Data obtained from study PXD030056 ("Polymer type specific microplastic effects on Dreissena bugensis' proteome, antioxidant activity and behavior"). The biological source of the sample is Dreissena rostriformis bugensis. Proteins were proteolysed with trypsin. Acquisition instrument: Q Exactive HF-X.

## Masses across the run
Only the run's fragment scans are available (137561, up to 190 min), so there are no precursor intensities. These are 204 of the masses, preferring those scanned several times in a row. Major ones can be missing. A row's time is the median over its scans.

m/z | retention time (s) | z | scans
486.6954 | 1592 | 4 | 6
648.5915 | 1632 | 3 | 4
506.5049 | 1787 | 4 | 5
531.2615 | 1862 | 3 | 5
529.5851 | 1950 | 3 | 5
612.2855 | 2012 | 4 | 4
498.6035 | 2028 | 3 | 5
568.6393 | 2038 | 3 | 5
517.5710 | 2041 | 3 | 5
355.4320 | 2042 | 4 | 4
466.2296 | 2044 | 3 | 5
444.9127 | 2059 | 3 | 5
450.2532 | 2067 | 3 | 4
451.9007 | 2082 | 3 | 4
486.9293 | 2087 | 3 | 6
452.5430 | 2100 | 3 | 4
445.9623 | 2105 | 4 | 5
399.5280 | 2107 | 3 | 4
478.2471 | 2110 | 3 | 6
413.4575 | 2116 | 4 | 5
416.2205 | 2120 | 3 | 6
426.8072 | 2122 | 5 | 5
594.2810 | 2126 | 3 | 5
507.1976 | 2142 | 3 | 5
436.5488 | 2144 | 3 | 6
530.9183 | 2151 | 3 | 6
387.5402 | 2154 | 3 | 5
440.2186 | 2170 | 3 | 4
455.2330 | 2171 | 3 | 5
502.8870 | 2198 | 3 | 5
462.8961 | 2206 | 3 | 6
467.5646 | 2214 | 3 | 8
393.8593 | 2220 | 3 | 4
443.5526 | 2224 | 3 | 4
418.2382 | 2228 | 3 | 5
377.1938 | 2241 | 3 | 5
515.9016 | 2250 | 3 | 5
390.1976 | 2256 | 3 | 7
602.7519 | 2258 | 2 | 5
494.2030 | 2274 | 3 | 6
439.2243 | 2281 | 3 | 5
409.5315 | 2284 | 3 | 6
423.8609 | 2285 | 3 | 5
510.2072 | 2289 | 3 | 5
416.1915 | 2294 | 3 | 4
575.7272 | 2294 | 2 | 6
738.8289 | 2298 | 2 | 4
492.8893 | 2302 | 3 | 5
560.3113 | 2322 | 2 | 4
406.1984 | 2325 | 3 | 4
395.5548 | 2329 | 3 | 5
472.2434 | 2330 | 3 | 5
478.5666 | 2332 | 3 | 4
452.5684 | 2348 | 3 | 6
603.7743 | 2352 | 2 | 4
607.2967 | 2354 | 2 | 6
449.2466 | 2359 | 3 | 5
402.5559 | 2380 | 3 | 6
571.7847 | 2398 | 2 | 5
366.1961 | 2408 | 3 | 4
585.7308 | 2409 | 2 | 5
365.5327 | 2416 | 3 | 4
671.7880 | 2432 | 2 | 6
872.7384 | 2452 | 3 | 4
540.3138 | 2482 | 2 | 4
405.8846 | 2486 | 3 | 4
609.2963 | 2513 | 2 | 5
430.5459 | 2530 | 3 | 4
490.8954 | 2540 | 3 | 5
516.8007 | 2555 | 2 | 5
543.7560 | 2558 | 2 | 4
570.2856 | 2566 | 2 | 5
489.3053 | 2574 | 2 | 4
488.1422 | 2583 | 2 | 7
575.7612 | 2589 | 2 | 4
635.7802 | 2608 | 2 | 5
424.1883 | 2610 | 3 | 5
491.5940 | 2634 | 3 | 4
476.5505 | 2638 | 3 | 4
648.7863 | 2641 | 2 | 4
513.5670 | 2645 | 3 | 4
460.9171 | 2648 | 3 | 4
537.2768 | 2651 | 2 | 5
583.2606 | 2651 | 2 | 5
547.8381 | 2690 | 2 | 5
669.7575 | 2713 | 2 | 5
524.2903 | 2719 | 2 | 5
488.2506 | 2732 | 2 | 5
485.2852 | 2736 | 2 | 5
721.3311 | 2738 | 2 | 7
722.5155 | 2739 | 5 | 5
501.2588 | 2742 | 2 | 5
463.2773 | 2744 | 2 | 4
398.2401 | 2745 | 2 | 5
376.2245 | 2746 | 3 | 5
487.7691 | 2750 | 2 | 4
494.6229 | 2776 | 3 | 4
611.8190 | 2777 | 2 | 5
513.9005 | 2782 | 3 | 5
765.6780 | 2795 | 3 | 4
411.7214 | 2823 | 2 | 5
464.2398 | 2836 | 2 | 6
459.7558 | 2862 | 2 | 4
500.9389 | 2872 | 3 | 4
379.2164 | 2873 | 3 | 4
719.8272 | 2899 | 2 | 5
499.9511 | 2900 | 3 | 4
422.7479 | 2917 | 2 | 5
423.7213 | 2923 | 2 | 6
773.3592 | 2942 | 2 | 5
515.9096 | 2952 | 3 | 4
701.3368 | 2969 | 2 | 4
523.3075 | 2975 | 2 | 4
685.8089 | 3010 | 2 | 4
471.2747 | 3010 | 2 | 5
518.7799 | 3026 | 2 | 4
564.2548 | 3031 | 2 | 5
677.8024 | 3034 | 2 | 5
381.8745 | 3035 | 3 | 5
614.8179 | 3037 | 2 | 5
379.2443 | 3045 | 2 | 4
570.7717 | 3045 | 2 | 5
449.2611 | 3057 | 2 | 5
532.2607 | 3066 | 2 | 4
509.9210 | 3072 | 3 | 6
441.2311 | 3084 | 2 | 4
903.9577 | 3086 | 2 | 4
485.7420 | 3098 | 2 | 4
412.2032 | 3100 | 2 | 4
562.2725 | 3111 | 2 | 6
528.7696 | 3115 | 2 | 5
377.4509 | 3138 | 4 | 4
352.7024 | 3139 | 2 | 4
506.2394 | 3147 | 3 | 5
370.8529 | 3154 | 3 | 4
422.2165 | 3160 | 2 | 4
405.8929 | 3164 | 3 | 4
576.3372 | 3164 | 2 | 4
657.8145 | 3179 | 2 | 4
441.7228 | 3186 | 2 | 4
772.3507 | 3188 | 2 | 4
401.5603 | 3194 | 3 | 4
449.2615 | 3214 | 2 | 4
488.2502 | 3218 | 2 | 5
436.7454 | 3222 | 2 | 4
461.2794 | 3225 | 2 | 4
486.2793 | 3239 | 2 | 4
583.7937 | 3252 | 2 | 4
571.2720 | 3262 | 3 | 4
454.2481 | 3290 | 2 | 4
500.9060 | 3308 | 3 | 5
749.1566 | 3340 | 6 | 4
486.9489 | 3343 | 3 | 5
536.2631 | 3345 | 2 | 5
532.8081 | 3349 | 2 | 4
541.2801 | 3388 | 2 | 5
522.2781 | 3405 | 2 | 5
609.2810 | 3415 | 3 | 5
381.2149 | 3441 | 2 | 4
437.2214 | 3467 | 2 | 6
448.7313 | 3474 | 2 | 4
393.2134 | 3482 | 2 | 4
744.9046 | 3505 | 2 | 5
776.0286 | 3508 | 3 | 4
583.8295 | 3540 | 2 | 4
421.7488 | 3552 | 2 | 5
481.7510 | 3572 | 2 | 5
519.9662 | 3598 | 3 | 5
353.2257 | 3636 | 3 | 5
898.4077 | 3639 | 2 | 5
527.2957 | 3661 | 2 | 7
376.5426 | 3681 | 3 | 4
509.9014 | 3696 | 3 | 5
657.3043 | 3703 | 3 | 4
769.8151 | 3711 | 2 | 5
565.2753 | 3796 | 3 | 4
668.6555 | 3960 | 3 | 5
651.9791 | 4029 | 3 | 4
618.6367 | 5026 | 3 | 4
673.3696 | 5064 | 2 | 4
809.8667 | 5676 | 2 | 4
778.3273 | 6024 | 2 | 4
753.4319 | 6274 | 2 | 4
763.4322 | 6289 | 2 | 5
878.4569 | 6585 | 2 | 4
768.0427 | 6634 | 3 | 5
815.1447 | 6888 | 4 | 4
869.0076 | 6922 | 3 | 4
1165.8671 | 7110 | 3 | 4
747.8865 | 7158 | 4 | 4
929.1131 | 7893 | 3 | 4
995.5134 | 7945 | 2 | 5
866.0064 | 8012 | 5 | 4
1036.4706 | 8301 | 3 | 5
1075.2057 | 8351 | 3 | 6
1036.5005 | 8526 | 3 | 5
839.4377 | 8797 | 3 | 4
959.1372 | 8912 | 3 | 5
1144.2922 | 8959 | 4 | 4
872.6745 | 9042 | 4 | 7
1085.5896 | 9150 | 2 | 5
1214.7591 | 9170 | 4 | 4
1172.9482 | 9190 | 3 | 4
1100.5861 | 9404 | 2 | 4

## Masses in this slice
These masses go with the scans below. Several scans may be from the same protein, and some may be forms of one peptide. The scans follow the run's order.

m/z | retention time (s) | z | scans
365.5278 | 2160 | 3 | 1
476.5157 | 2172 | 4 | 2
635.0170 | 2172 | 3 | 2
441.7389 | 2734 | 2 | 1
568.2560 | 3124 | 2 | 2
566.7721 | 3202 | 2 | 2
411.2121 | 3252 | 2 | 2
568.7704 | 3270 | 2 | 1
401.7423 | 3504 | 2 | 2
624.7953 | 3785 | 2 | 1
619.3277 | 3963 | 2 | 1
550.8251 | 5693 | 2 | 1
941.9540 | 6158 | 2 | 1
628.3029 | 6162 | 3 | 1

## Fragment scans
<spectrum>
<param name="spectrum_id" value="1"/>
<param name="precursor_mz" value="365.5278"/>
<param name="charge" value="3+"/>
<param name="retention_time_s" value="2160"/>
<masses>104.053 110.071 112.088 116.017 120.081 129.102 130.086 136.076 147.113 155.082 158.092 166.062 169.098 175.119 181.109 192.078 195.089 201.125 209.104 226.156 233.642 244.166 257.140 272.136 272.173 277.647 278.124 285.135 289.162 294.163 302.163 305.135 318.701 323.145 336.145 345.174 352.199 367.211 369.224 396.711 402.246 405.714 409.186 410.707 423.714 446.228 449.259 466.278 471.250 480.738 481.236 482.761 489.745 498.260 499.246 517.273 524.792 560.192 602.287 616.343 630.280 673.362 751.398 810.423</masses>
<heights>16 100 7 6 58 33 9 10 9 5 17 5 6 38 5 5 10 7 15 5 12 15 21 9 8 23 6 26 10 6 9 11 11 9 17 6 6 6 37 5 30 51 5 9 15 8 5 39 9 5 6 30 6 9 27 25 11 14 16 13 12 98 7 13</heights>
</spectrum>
Leading candidate: VNAHGVDLNR
Reliability: firm
Could also be: none found
Labelled peaks:
ion	m/z
immonium H	110.071
y(6)	673.362
y(7)++	405.714
y(1)	175.119
y(3)	402.246
y(4)	517.273
y(1)-NH3	158.092
y(5)	616.343
y(7)	810.423
y(2)	289.162
y(2)-NH3	272.136
internal-NAH	323.145
y(9)++	498.260
immonium R-NH3	112.088
y(9)-NH3++	489.745
y(7)-H2O++	396.711
internal-HGVD	409.186

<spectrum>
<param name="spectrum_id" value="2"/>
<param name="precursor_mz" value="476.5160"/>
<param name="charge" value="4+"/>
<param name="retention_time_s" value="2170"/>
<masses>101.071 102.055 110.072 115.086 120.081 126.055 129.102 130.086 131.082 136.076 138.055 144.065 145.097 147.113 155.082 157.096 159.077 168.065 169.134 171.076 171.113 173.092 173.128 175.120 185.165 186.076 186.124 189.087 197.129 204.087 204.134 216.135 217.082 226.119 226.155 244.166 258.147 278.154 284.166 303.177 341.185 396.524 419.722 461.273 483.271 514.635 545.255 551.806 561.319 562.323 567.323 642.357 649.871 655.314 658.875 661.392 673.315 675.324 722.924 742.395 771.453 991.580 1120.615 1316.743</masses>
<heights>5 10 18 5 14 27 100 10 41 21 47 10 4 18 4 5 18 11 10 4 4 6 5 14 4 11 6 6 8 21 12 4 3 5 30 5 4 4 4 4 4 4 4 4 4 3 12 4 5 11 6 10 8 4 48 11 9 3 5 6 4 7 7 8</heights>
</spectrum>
Leading candidate: SAPKPVETTKVTTGVGK and O-linked sugar of composition HexNAc1 (+203.079 Da), position not fixed by the fragments
Reliability: good
Could also be: none found
Labelled peaks:
ion	m/z
y(1)-H2O	129.102
y(13)++	658.875
HexNAc fragment oxonium	138.055
a(2)	131.082
internal-PK	226.155
HexNAc oxonium	204.087
y(1)	147.113
b(2)	159.077
y(2)	204.134
y(6)	562.323
y(7)	661.392
HexNAc-2H2O oxonium	168.065
HexNAc-H2O oxonium	186.076
immonium E	102.055
y(1)-NH3	130.086
HexNAc fragment oxonium	144.065
internal-PV-CO	169.134
y(13)-H2O++	649.871
internal-PV	197.129
y(13)	1316.743
y(10)	991.580
y(11)	1120.615
y(2)-H2O	186.124
Y0+++	567.323
y(14)++	722.924
b(11)-NH3++	561.319
internal-GV	157.096
y(15)++	771.453
y(11)-H2O++	551.806
internal-TGV	258.147
y(5)	461.273
y(15)+++	514.635

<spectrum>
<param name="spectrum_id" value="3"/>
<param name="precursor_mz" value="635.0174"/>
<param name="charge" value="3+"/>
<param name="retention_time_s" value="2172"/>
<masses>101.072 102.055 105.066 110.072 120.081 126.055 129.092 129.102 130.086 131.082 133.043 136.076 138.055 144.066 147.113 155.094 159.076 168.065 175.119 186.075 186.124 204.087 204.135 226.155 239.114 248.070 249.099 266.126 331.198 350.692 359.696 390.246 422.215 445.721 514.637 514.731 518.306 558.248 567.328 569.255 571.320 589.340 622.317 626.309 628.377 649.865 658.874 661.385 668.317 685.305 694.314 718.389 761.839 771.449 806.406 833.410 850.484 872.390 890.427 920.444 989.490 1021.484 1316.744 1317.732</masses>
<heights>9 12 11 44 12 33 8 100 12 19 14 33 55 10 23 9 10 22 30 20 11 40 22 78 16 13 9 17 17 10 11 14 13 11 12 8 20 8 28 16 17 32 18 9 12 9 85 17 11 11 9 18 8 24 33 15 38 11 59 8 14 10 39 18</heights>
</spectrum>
Leading candidate: none found

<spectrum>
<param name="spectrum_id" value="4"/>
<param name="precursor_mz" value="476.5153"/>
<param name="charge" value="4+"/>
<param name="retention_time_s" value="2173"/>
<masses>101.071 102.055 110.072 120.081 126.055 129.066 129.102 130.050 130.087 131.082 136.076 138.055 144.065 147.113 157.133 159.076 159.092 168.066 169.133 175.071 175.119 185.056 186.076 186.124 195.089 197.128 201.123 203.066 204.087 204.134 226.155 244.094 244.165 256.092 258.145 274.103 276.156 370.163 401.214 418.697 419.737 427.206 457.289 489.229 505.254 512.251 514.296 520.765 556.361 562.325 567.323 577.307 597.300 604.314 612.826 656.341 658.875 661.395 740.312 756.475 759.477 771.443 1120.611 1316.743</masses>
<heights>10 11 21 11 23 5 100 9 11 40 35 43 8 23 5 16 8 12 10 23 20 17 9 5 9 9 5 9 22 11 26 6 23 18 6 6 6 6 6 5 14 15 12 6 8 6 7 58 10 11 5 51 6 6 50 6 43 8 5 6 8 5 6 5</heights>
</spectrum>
Leading candidate: SAPKPVETTKVTTGVGK + O-linked sugar of composition HexNAc1 (+203.079 Da) (site open)
Reliability: good
Could also be: none found
Labelled peaks:
ion	m/z
y(1)-H2O	129.102
HexNAc fragment oxonium	138.055
y(13)++	658.875
a(2)	131.082
y(1)	147.113
HexNAc oxonium	204.087
b(2)	159.076
HexNAc-2H2O oxonium	168.066
y(1)-NH3	130.087
immonium E	102.055
y(2)	204.134
y(6)	562.325
HexNAc-H2O oxonium	186.076
HexNAc fragment oxonium	144.065
y(7)	661.395
internal-TGV	258.145
y(11)	1120.611
y(15)++	771.443
y(2)-H2O	186.124
Y0+++	567.323
y(13)	1316.743

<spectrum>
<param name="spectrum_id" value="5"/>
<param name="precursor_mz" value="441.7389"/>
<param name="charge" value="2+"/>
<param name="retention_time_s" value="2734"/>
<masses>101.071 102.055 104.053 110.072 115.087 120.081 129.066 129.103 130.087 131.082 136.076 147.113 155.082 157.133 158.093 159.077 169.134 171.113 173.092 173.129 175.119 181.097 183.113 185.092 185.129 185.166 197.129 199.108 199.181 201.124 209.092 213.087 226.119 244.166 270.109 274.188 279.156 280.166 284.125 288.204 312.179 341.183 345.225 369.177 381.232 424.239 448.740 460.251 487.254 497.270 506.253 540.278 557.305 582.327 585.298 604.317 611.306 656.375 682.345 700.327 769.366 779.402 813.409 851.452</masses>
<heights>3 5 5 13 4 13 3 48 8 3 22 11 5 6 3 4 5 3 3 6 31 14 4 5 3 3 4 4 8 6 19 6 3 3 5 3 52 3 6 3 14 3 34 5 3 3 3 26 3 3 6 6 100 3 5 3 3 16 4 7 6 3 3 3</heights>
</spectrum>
Leading candidate: EPVPDAVR
Reliability: firm
Could also be: none found
Labelled peaks:
ion	m/z
y(5)	557.305
y(5)++	279.156
y(3)	345.225
y(1)	175.119
y(4)	460.251
b(2)-H2O	209.092
y(6)	656.375
internal-PD	213.087
y(5)-NH3	540.278
internal-PDA	284.125
internal-PV-CO	169.134
a(1)	102.055
internal-PD-CO	185.092
a(2)	199.108
internal-PV	197.129
y(1)-NH3	158.093
y(2)	274.188
internal-AV	171.113

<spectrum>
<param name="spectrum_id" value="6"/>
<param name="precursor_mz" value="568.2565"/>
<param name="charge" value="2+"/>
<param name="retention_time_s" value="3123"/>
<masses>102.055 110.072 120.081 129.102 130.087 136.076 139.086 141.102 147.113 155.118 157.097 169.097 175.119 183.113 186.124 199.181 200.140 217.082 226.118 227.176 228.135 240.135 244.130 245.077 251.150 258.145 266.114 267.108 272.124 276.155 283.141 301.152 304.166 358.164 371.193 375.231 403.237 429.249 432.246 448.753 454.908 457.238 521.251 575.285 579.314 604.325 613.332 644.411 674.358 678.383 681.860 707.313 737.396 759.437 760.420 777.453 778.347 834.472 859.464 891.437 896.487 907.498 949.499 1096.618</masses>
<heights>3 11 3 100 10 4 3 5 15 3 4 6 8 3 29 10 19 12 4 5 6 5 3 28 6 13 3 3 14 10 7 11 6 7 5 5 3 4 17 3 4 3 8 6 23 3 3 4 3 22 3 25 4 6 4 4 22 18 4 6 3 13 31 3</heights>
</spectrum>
Leading candidate: DELAGESVC[Carbamidomethyl]R
Reliability: firm
Could also be: none found
Labelled peaks:
ion	m/z
b(2)	245.077
y(6)	707.313
y(7)	778.347
a(2)	217.082
y(1)	175.119
y(4)	521.251
b(3)	358.164
y(8)	891.437
immonium E	102.055

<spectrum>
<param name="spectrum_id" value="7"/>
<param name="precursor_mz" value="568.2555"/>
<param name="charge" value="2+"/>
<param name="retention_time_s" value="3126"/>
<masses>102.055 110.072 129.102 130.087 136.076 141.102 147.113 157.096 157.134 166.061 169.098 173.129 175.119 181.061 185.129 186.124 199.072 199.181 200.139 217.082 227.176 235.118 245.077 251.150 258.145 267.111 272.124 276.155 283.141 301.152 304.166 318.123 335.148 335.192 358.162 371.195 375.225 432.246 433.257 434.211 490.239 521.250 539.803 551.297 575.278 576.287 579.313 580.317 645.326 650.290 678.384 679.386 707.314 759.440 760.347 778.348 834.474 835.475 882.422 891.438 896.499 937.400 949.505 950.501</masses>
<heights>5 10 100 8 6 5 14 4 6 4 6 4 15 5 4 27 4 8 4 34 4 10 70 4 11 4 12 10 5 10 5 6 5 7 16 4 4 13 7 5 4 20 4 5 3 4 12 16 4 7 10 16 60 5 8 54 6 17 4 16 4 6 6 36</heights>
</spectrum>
Same precursor as scan 6 and at about the same time. Shared peaks include that scan's b(2), b(3), y(1), y(4), y(6), y(7) and y(8).
Leading candidate: DELAGESVC[Carbamidomethyl]R
Reliability: firm
Could also be: none found
Labelled peaks:
ion	m/z
b(2)	245.077
y(6)	707.314
y(7)	778.348
a(2)	217.082
y(4)	521.250
y(8)	891.438
b(3)	358.162
y(1)	175.119
y(7)-H2O	760.347
y(5)	650.290
y(2)-NH3	318.123
immonium E	102.055
y(3)	434.211
y(2)	335.148
internal-ELAG	371.195

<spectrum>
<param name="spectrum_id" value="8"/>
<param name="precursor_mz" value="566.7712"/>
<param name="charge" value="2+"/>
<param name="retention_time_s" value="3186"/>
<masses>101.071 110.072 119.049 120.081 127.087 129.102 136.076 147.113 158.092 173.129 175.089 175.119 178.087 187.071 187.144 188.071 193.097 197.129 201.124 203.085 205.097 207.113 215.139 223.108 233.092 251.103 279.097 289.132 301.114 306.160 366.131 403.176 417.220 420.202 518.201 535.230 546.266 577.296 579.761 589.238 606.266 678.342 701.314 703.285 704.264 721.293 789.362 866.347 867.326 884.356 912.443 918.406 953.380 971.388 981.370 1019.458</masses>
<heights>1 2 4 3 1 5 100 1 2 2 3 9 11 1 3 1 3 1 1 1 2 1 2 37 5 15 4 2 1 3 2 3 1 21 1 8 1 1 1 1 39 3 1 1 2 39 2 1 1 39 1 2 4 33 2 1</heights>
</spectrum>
Leading candidate: ITEGWEAGNR
Reliability: good
Could also be: none found
Labelled peaks:
ion	m/z
y(1)	175.119
a(2)	187.144
y(7)	789.362
y(8)	918.406
y(1)-NH3	158.092
b(2)	215.139
y(5)	546.266
b(2)-H2O	197.129
y(4)	417.220
y(9)	1019.458

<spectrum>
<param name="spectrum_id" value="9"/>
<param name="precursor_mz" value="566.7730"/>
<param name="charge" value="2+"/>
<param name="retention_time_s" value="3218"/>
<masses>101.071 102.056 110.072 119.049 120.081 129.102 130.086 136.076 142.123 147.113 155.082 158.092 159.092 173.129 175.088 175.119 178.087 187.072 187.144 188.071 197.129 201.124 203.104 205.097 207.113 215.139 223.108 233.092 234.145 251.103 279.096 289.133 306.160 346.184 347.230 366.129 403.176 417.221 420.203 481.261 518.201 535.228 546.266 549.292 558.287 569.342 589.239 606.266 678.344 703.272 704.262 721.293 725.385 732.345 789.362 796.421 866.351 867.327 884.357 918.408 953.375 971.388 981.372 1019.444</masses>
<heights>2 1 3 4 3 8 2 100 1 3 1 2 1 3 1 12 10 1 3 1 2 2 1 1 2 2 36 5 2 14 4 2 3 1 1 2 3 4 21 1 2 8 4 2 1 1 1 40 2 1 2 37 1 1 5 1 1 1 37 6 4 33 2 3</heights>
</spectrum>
Same precursor as scan 8. The peaks in common include scan 8's b(2), y(1), y(4), y(5), y(7) and y(8).
Leading candidate: ITEGWEAGNR
Reliability: good
Could also be: none found
Labelled peaks:
ion	m/z
y(1)	175.119
y(8)	918.408
y(7)	789.362
y(5)	546.266
y(4)	417.221
a(2)	187.144
b(2)	215.139
b(2)-H2O	197.129
y(1)-NH3	158.092
y(3)	346.184
y(6)	732.345
immonium W	159.092
immonium E	102.056

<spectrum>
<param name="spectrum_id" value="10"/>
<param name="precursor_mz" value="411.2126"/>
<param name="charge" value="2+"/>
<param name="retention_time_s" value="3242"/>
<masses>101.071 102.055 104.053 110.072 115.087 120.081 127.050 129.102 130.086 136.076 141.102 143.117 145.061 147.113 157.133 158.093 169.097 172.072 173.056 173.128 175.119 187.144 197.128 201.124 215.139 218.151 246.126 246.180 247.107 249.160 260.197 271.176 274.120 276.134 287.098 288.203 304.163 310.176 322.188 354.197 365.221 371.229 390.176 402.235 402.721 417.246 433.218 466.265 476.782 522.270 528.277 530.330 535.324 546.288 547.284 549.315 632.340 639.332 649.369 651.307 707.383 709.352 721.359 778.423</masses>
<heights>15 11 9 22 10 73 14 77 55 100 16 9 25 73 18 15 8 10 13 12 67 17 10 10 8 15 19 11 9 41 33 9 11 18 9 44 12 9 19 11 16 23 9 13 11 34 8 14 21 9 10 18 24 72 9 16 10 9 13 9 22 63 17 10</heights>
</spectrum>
Leading candidate: DGNFQLK
Reliability: firm
Could also be: none found
Labelled peaks:
ion	m/z
y(1)-H2O	129.102
y(1)	147.113
immonium F	120.081
y(1)-NH3	130.086
y(2)	260.197
a(2)	145.061
y(4)	535.324
y(3)-NH3	371.229
immonium Q	101.071
b(2)	173.056
y(5)	649.369
y(5)-NH3	632.340
b(3)	287.098
internal-NFQ	390.176

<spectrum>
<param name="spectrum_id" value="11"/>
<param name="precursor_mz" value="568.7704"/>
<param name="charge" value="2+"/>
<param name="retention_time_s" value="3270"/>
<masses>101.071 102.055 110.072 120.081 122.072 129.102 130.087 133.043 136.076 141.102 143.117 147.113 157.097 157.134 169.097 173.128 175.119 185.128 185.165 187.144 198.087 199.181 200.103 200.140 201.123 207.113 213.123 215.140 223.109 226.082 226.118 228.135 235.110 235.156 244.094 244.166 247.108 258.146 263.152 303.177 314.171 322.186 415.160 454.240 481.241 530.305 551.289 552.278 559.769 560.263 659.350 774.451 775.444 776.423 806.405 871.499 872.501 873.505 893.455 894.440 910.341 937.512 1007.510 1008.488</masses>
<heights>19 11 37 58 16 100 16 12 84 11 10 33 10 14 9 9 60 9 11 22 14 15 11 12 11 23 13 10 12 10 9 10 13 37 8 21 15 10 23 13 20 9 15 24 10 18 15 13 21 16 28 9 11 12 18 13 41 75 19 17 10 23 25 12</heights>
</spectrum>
Leading candidate: QDSFENIQR
Reliability: firm
Could also be: none found
Labelled peaks:
ion	m/z
y(1)	175.119
immonium F	120.081
y(5)	659.350
p-H2O++	559.769
a(1)	101.071
y(7)	893.455
y(4)	530.305
y(6)	806.405
p-NH3++	560.263
y(2)	303.177
y(8)	1008.488
immonium E	102.055
b(2)-H2O	226.082
b(2)	244.094

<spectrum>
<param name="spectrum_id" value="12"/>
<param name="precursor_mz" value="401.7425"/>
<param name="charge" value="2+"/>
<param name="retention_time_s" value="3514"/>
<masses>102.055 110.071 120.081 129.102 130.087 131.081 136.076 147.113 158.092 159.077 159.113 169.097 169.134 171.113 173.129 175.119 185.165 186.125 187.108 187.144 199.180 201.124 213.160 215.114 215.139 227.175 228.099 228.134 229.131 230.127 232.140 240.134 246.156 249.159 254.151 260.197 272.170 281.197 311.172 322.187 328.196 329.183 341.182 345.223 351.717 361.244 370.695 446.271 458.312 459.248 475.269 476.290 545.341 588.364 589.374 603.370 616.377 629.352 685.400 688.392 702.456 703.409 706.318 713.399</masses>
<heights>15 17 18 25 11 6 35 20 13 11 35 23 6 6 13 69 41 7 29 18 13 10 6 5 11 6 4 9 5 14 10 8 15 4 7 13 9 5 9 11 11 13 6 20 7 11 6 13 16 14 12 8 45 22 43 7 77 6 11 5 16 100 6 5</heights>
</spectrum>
Leading candidate: VSASLLGR
Reliability: firm
Could also be: none found
Labelled peaks:
ion	m/z
y(7)	703.409
y(6)	616.377
y(1)	175.119
y(5)	545.341
a(2)	159.113
b(2)	187.108
b(2)-H2O	169.097
y(3)	345.223
y(4)	458.312
y(1)-NH3	158.092
internal-LL-CO	199.180
internal-SL-CO	173.129
internal-SA	159.077
y(3)-NH3	328.196
y(7)-H2O	685.400
y(2)	232.140
internal-SL	201.124
b(3)-H2O	240.134
internal-LL	227.175
internal-SA-CO	131.081
internal-LG	171.113
y(2)-NH3	215.114

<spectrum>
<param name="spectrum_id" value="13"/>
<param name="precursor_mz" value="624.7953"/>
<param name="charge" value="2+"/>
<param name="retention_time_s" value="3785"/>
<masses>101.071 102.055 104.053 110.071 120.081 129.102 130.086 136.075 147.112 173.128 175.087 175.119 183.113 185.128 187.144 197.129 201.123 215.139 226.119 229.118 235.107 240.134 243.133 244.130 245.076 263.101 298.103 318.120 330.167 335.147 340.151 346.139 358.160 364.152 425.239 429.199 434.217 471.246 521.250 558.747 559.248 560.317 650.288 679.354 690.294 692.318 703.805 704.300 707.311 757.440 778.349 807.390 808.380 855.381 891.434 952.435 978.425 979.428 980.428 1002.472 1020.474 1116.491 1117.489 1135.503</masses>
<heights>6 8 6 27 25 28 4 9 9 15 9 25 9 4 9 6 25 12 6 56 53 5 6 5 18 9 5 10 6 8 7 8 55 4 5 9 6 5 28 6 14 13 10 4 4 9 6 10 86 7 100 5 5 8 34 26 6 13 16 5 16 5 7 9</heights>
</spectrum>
Leading candidate: no confident match

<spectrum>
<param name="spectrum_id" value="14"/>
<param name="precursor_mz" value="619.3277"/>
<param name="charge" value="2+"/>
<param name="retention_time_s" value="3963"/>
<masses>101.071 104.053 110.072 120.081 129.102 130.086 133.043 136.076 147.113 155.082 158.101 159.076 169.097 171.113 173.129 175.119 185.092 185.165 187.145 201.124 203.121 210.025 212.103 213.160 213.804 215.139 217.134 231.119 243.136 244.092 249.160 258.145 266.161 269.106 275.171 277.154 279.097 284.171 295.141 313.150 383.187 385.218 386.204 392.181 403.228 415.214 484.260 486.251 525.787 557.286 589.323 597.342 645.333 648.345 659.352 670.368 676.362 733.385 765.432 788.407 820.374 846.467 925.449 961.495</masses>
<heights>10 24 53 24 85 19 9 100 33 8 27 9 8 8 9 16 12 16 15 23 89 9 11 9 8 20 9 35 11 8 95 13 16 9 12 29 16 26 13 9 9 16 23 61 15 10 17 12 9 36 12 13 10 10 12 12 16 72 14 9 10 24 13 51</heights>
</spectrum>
Leading candidate: LYDIGSSVQQK
Reliability: firm
Could also be: none found
Labelled peaks:
ion	m/z
immonium Y	136.076
a(2)	249.160
y(1)-H2O	129.102
y(7)	733.385
b(3)	392.181
y(9)	961.495
y(1)	147.113
b(2)	277.154
y(8)	846.467
y(3)-NH3	386.204
y(1)-NH3	130.086
y(3)-H2O	385.218
y(6)	676.362
y(3)	403.228
y(2)-NH3	258.145
y(2)	275.171
immonium Q	101.071
Looks chimeric with: MVLETGKHPGELKDQVC[Carbamidomethyl]SPGGTTIAAMHK [z=5] - y(2) 284.171, y(3) 415.214, y(4) 486.251, y(5) 557.286, y(6) 670.368

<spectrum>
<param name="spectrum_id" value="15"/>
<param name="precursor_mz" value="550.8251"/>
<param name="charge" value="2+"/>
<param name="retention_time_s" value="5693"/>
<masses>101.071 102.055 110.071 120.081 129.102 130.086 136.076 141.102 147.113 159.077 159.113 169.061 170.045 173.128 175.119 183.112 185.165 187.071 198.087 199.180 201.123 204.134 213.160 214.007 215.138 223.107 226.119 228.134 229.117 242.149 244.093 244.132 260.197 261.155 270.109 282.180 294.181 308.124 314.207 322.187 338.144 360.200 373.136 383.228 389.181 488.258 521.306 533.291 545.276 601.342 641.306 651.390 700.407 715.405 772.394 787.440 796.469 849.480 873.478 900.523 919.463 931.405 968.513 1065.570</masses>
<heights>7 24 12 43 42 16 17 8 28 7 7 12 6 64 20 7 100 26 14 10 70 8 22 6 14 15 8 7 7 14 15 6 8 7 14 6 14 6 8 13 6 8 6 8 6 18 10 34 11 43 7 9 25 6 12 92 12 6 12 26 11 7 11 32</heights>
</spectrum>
Leading candidate: SLISVLQQGR
Reliability: firm
Could also be: none found
Labelled peaks:
ion	m/z
y(7)	787.440
b(2)	201.123
a(2)	173.128
y(5)	601.342
y(8)	900.523
y(6)	700.407
y(1)	175.119
y(4)	488.258
y(3)	360.200
b(4)-H2O	383.228
b(3)	314.207
immonium Q	101.071
b(2)-H2O	183.112

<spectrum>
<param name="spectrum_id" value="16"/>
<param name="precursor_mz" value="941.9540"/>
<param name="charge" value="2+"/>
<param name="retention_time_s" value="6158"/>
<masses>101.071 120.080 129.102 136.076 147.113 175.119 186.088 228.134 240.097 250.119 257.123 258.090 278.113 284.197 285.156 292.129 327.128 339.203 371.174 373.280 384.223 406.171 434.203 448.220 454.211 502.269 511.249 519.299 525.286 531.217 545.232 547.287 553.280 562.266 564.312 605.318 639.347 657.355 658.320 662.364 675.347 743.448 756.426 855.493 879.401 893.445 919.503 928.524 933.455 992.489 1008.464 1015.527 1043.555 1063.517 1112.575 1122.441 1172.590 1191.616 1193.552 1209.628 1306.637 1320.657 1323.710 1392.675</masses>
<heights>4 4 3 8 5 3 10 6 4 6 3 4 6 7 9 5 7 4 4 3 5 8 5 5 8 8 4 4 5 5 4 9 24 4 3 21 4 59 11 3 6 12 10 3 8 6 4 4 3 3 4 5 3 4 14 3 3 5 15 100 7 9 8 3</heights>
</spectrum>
Leading candidate: GQIDYLGQDSFENIQR
Reliability: good
Could also be: none found
Labelled peaks:
ion	m/z
y(10)	1193.552
b(2)	186.088
immonium Y	136.076
y(11)	1306.637
y(7)	893.445
immonium Q	101.071
y(8)	1008.464
immonium F	120.080
y(1)	175.119
Looks chimeric with: VGINYQPPC[Carbamidomethyl]VVPGGDLAK [z=2] - y(1) 147.113, b(4) 384.223, b(5) 547.287, y(7) 657.355, b(6) 675.347, y(8) 756.426, y(9) 855.493, y(10) 1015.527, y(11) 1112.575, y(12) 1209.628

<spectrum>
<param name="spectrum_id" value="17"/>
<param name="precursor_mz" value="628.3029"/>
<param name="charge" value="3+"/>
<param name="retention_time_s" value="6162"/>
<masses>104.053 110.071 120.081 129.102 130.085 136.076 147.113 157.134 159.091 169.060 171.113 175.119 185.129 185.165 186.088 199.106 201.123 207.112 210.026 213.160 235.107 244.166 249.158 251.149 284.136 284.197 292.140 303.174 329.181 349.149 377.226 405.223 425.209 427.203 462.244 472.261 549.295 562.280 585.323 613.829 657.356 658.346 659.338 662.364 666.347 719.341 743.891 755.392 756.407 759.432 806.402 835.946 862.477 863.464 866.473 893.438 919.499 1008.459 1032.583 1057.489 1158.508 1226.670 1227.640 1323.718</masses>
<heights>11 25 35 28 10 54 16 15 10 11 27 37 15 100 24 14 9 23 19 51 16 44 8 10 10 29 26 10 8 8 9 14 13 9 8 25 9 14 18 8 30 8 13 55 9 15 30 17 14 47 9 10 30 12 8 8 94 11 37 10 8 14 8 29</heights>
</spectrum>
The same neutral mass as scan 16, in a different charge state and at about the same time. The peaks in common include scan 16's b(2), y(1), y(7) and y(8).
Leading candidate: GQIDYLGQDSFENIQR
Reliability: good
Could also be: none found
Labelled peaks:
ion	m/z
immonium Y	136.076
y(1)	175.119
immonium F	120.081
b(2)	186.088
y(5)	659.338
b(2)-NH3	169.060
y(8)	1008.459
y(2)	303.174
y(6)	806.402
y(7)	893.438

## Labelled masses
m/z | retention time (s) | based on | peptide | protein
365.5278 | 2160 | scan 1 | VNAHGVDLNR | Peptidase M14 domain-containing protein (A0A9D4N2L5)
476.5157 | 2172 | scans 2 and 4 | SAPKPVETTKVTTGVGK with O-linked sugar of composition HexNAc1 (+203.079 Da); the site is not settled | Uncharacterized protein (A0A9D4G9K4)
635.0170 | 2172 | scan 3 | unknown | -
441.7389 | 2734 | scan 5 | EPVPDAVR | Uncharacterized protein (A0A9D4G9K4)
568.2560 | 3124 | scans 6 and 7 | DELAGESVC[Carbamidomethyl]R | Uncharacterized protein (A0A9D4H4Q6)
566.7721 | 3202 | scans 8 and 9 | ITEGWEAGNR | Uncharacterized protein (A0A9D4G9K4)
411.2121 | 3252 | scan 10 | DGNFQLK | Uncharacterized protein (A0A9D4H4Q6)
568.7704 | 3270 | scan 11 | QDSFENIQR | Uncharacterized protein (A0A9D4G9K4)
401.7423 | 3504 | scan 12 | VSASLLGR | Uncharacterized protein (A0A9D4H4Q6)
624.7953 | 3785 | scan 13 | unknown | -
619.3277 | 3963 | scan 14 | LYDIGSSVQQK | Peptidase M14 domain-containing protein (A0A9D4N2L5)
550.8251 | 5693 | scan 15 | SLISVLQQGR | Peptidase M14 domain-containing protein (A0A9D4N2L5)
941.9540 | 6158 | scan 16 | GQIDYLGQDSFENIQR | Uncharacterized protein (A0A9D4G9K4)
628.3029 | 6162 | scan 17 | GQIDYLGQDSFENIQR | Uncharacterized protein (A0A9D4G9K4)

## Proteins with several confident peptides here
- Scans 1, 14 and 15: 3 peptides of Peptidase M14 domain-containing protein (DPMN_010688, A0A9D4N2L5, Dreissena polymorpha). These scans cover residues 248-258, 348-357 and 1252-1261 of its 1443 residues.
- Scans 2, 4, 5, 8, 9, 11, 16 and 17: 5 peptides of Uncharacterized protein (DPMN_139757, A0A9D4G9K4, Dreissena polymorpha). These scans cover residues 39-48, 106-113, 120-135 and 160-176 of its 186 residues.
- Scans 6, 7, 10 and 12: 3 peptides of Uncharacterized protein (DPMN_130190, A0A9D4H4Q6, Dreissena polymorpha). These scans cover residues 71-80, 242-249 and 343-349 of its 383 residues.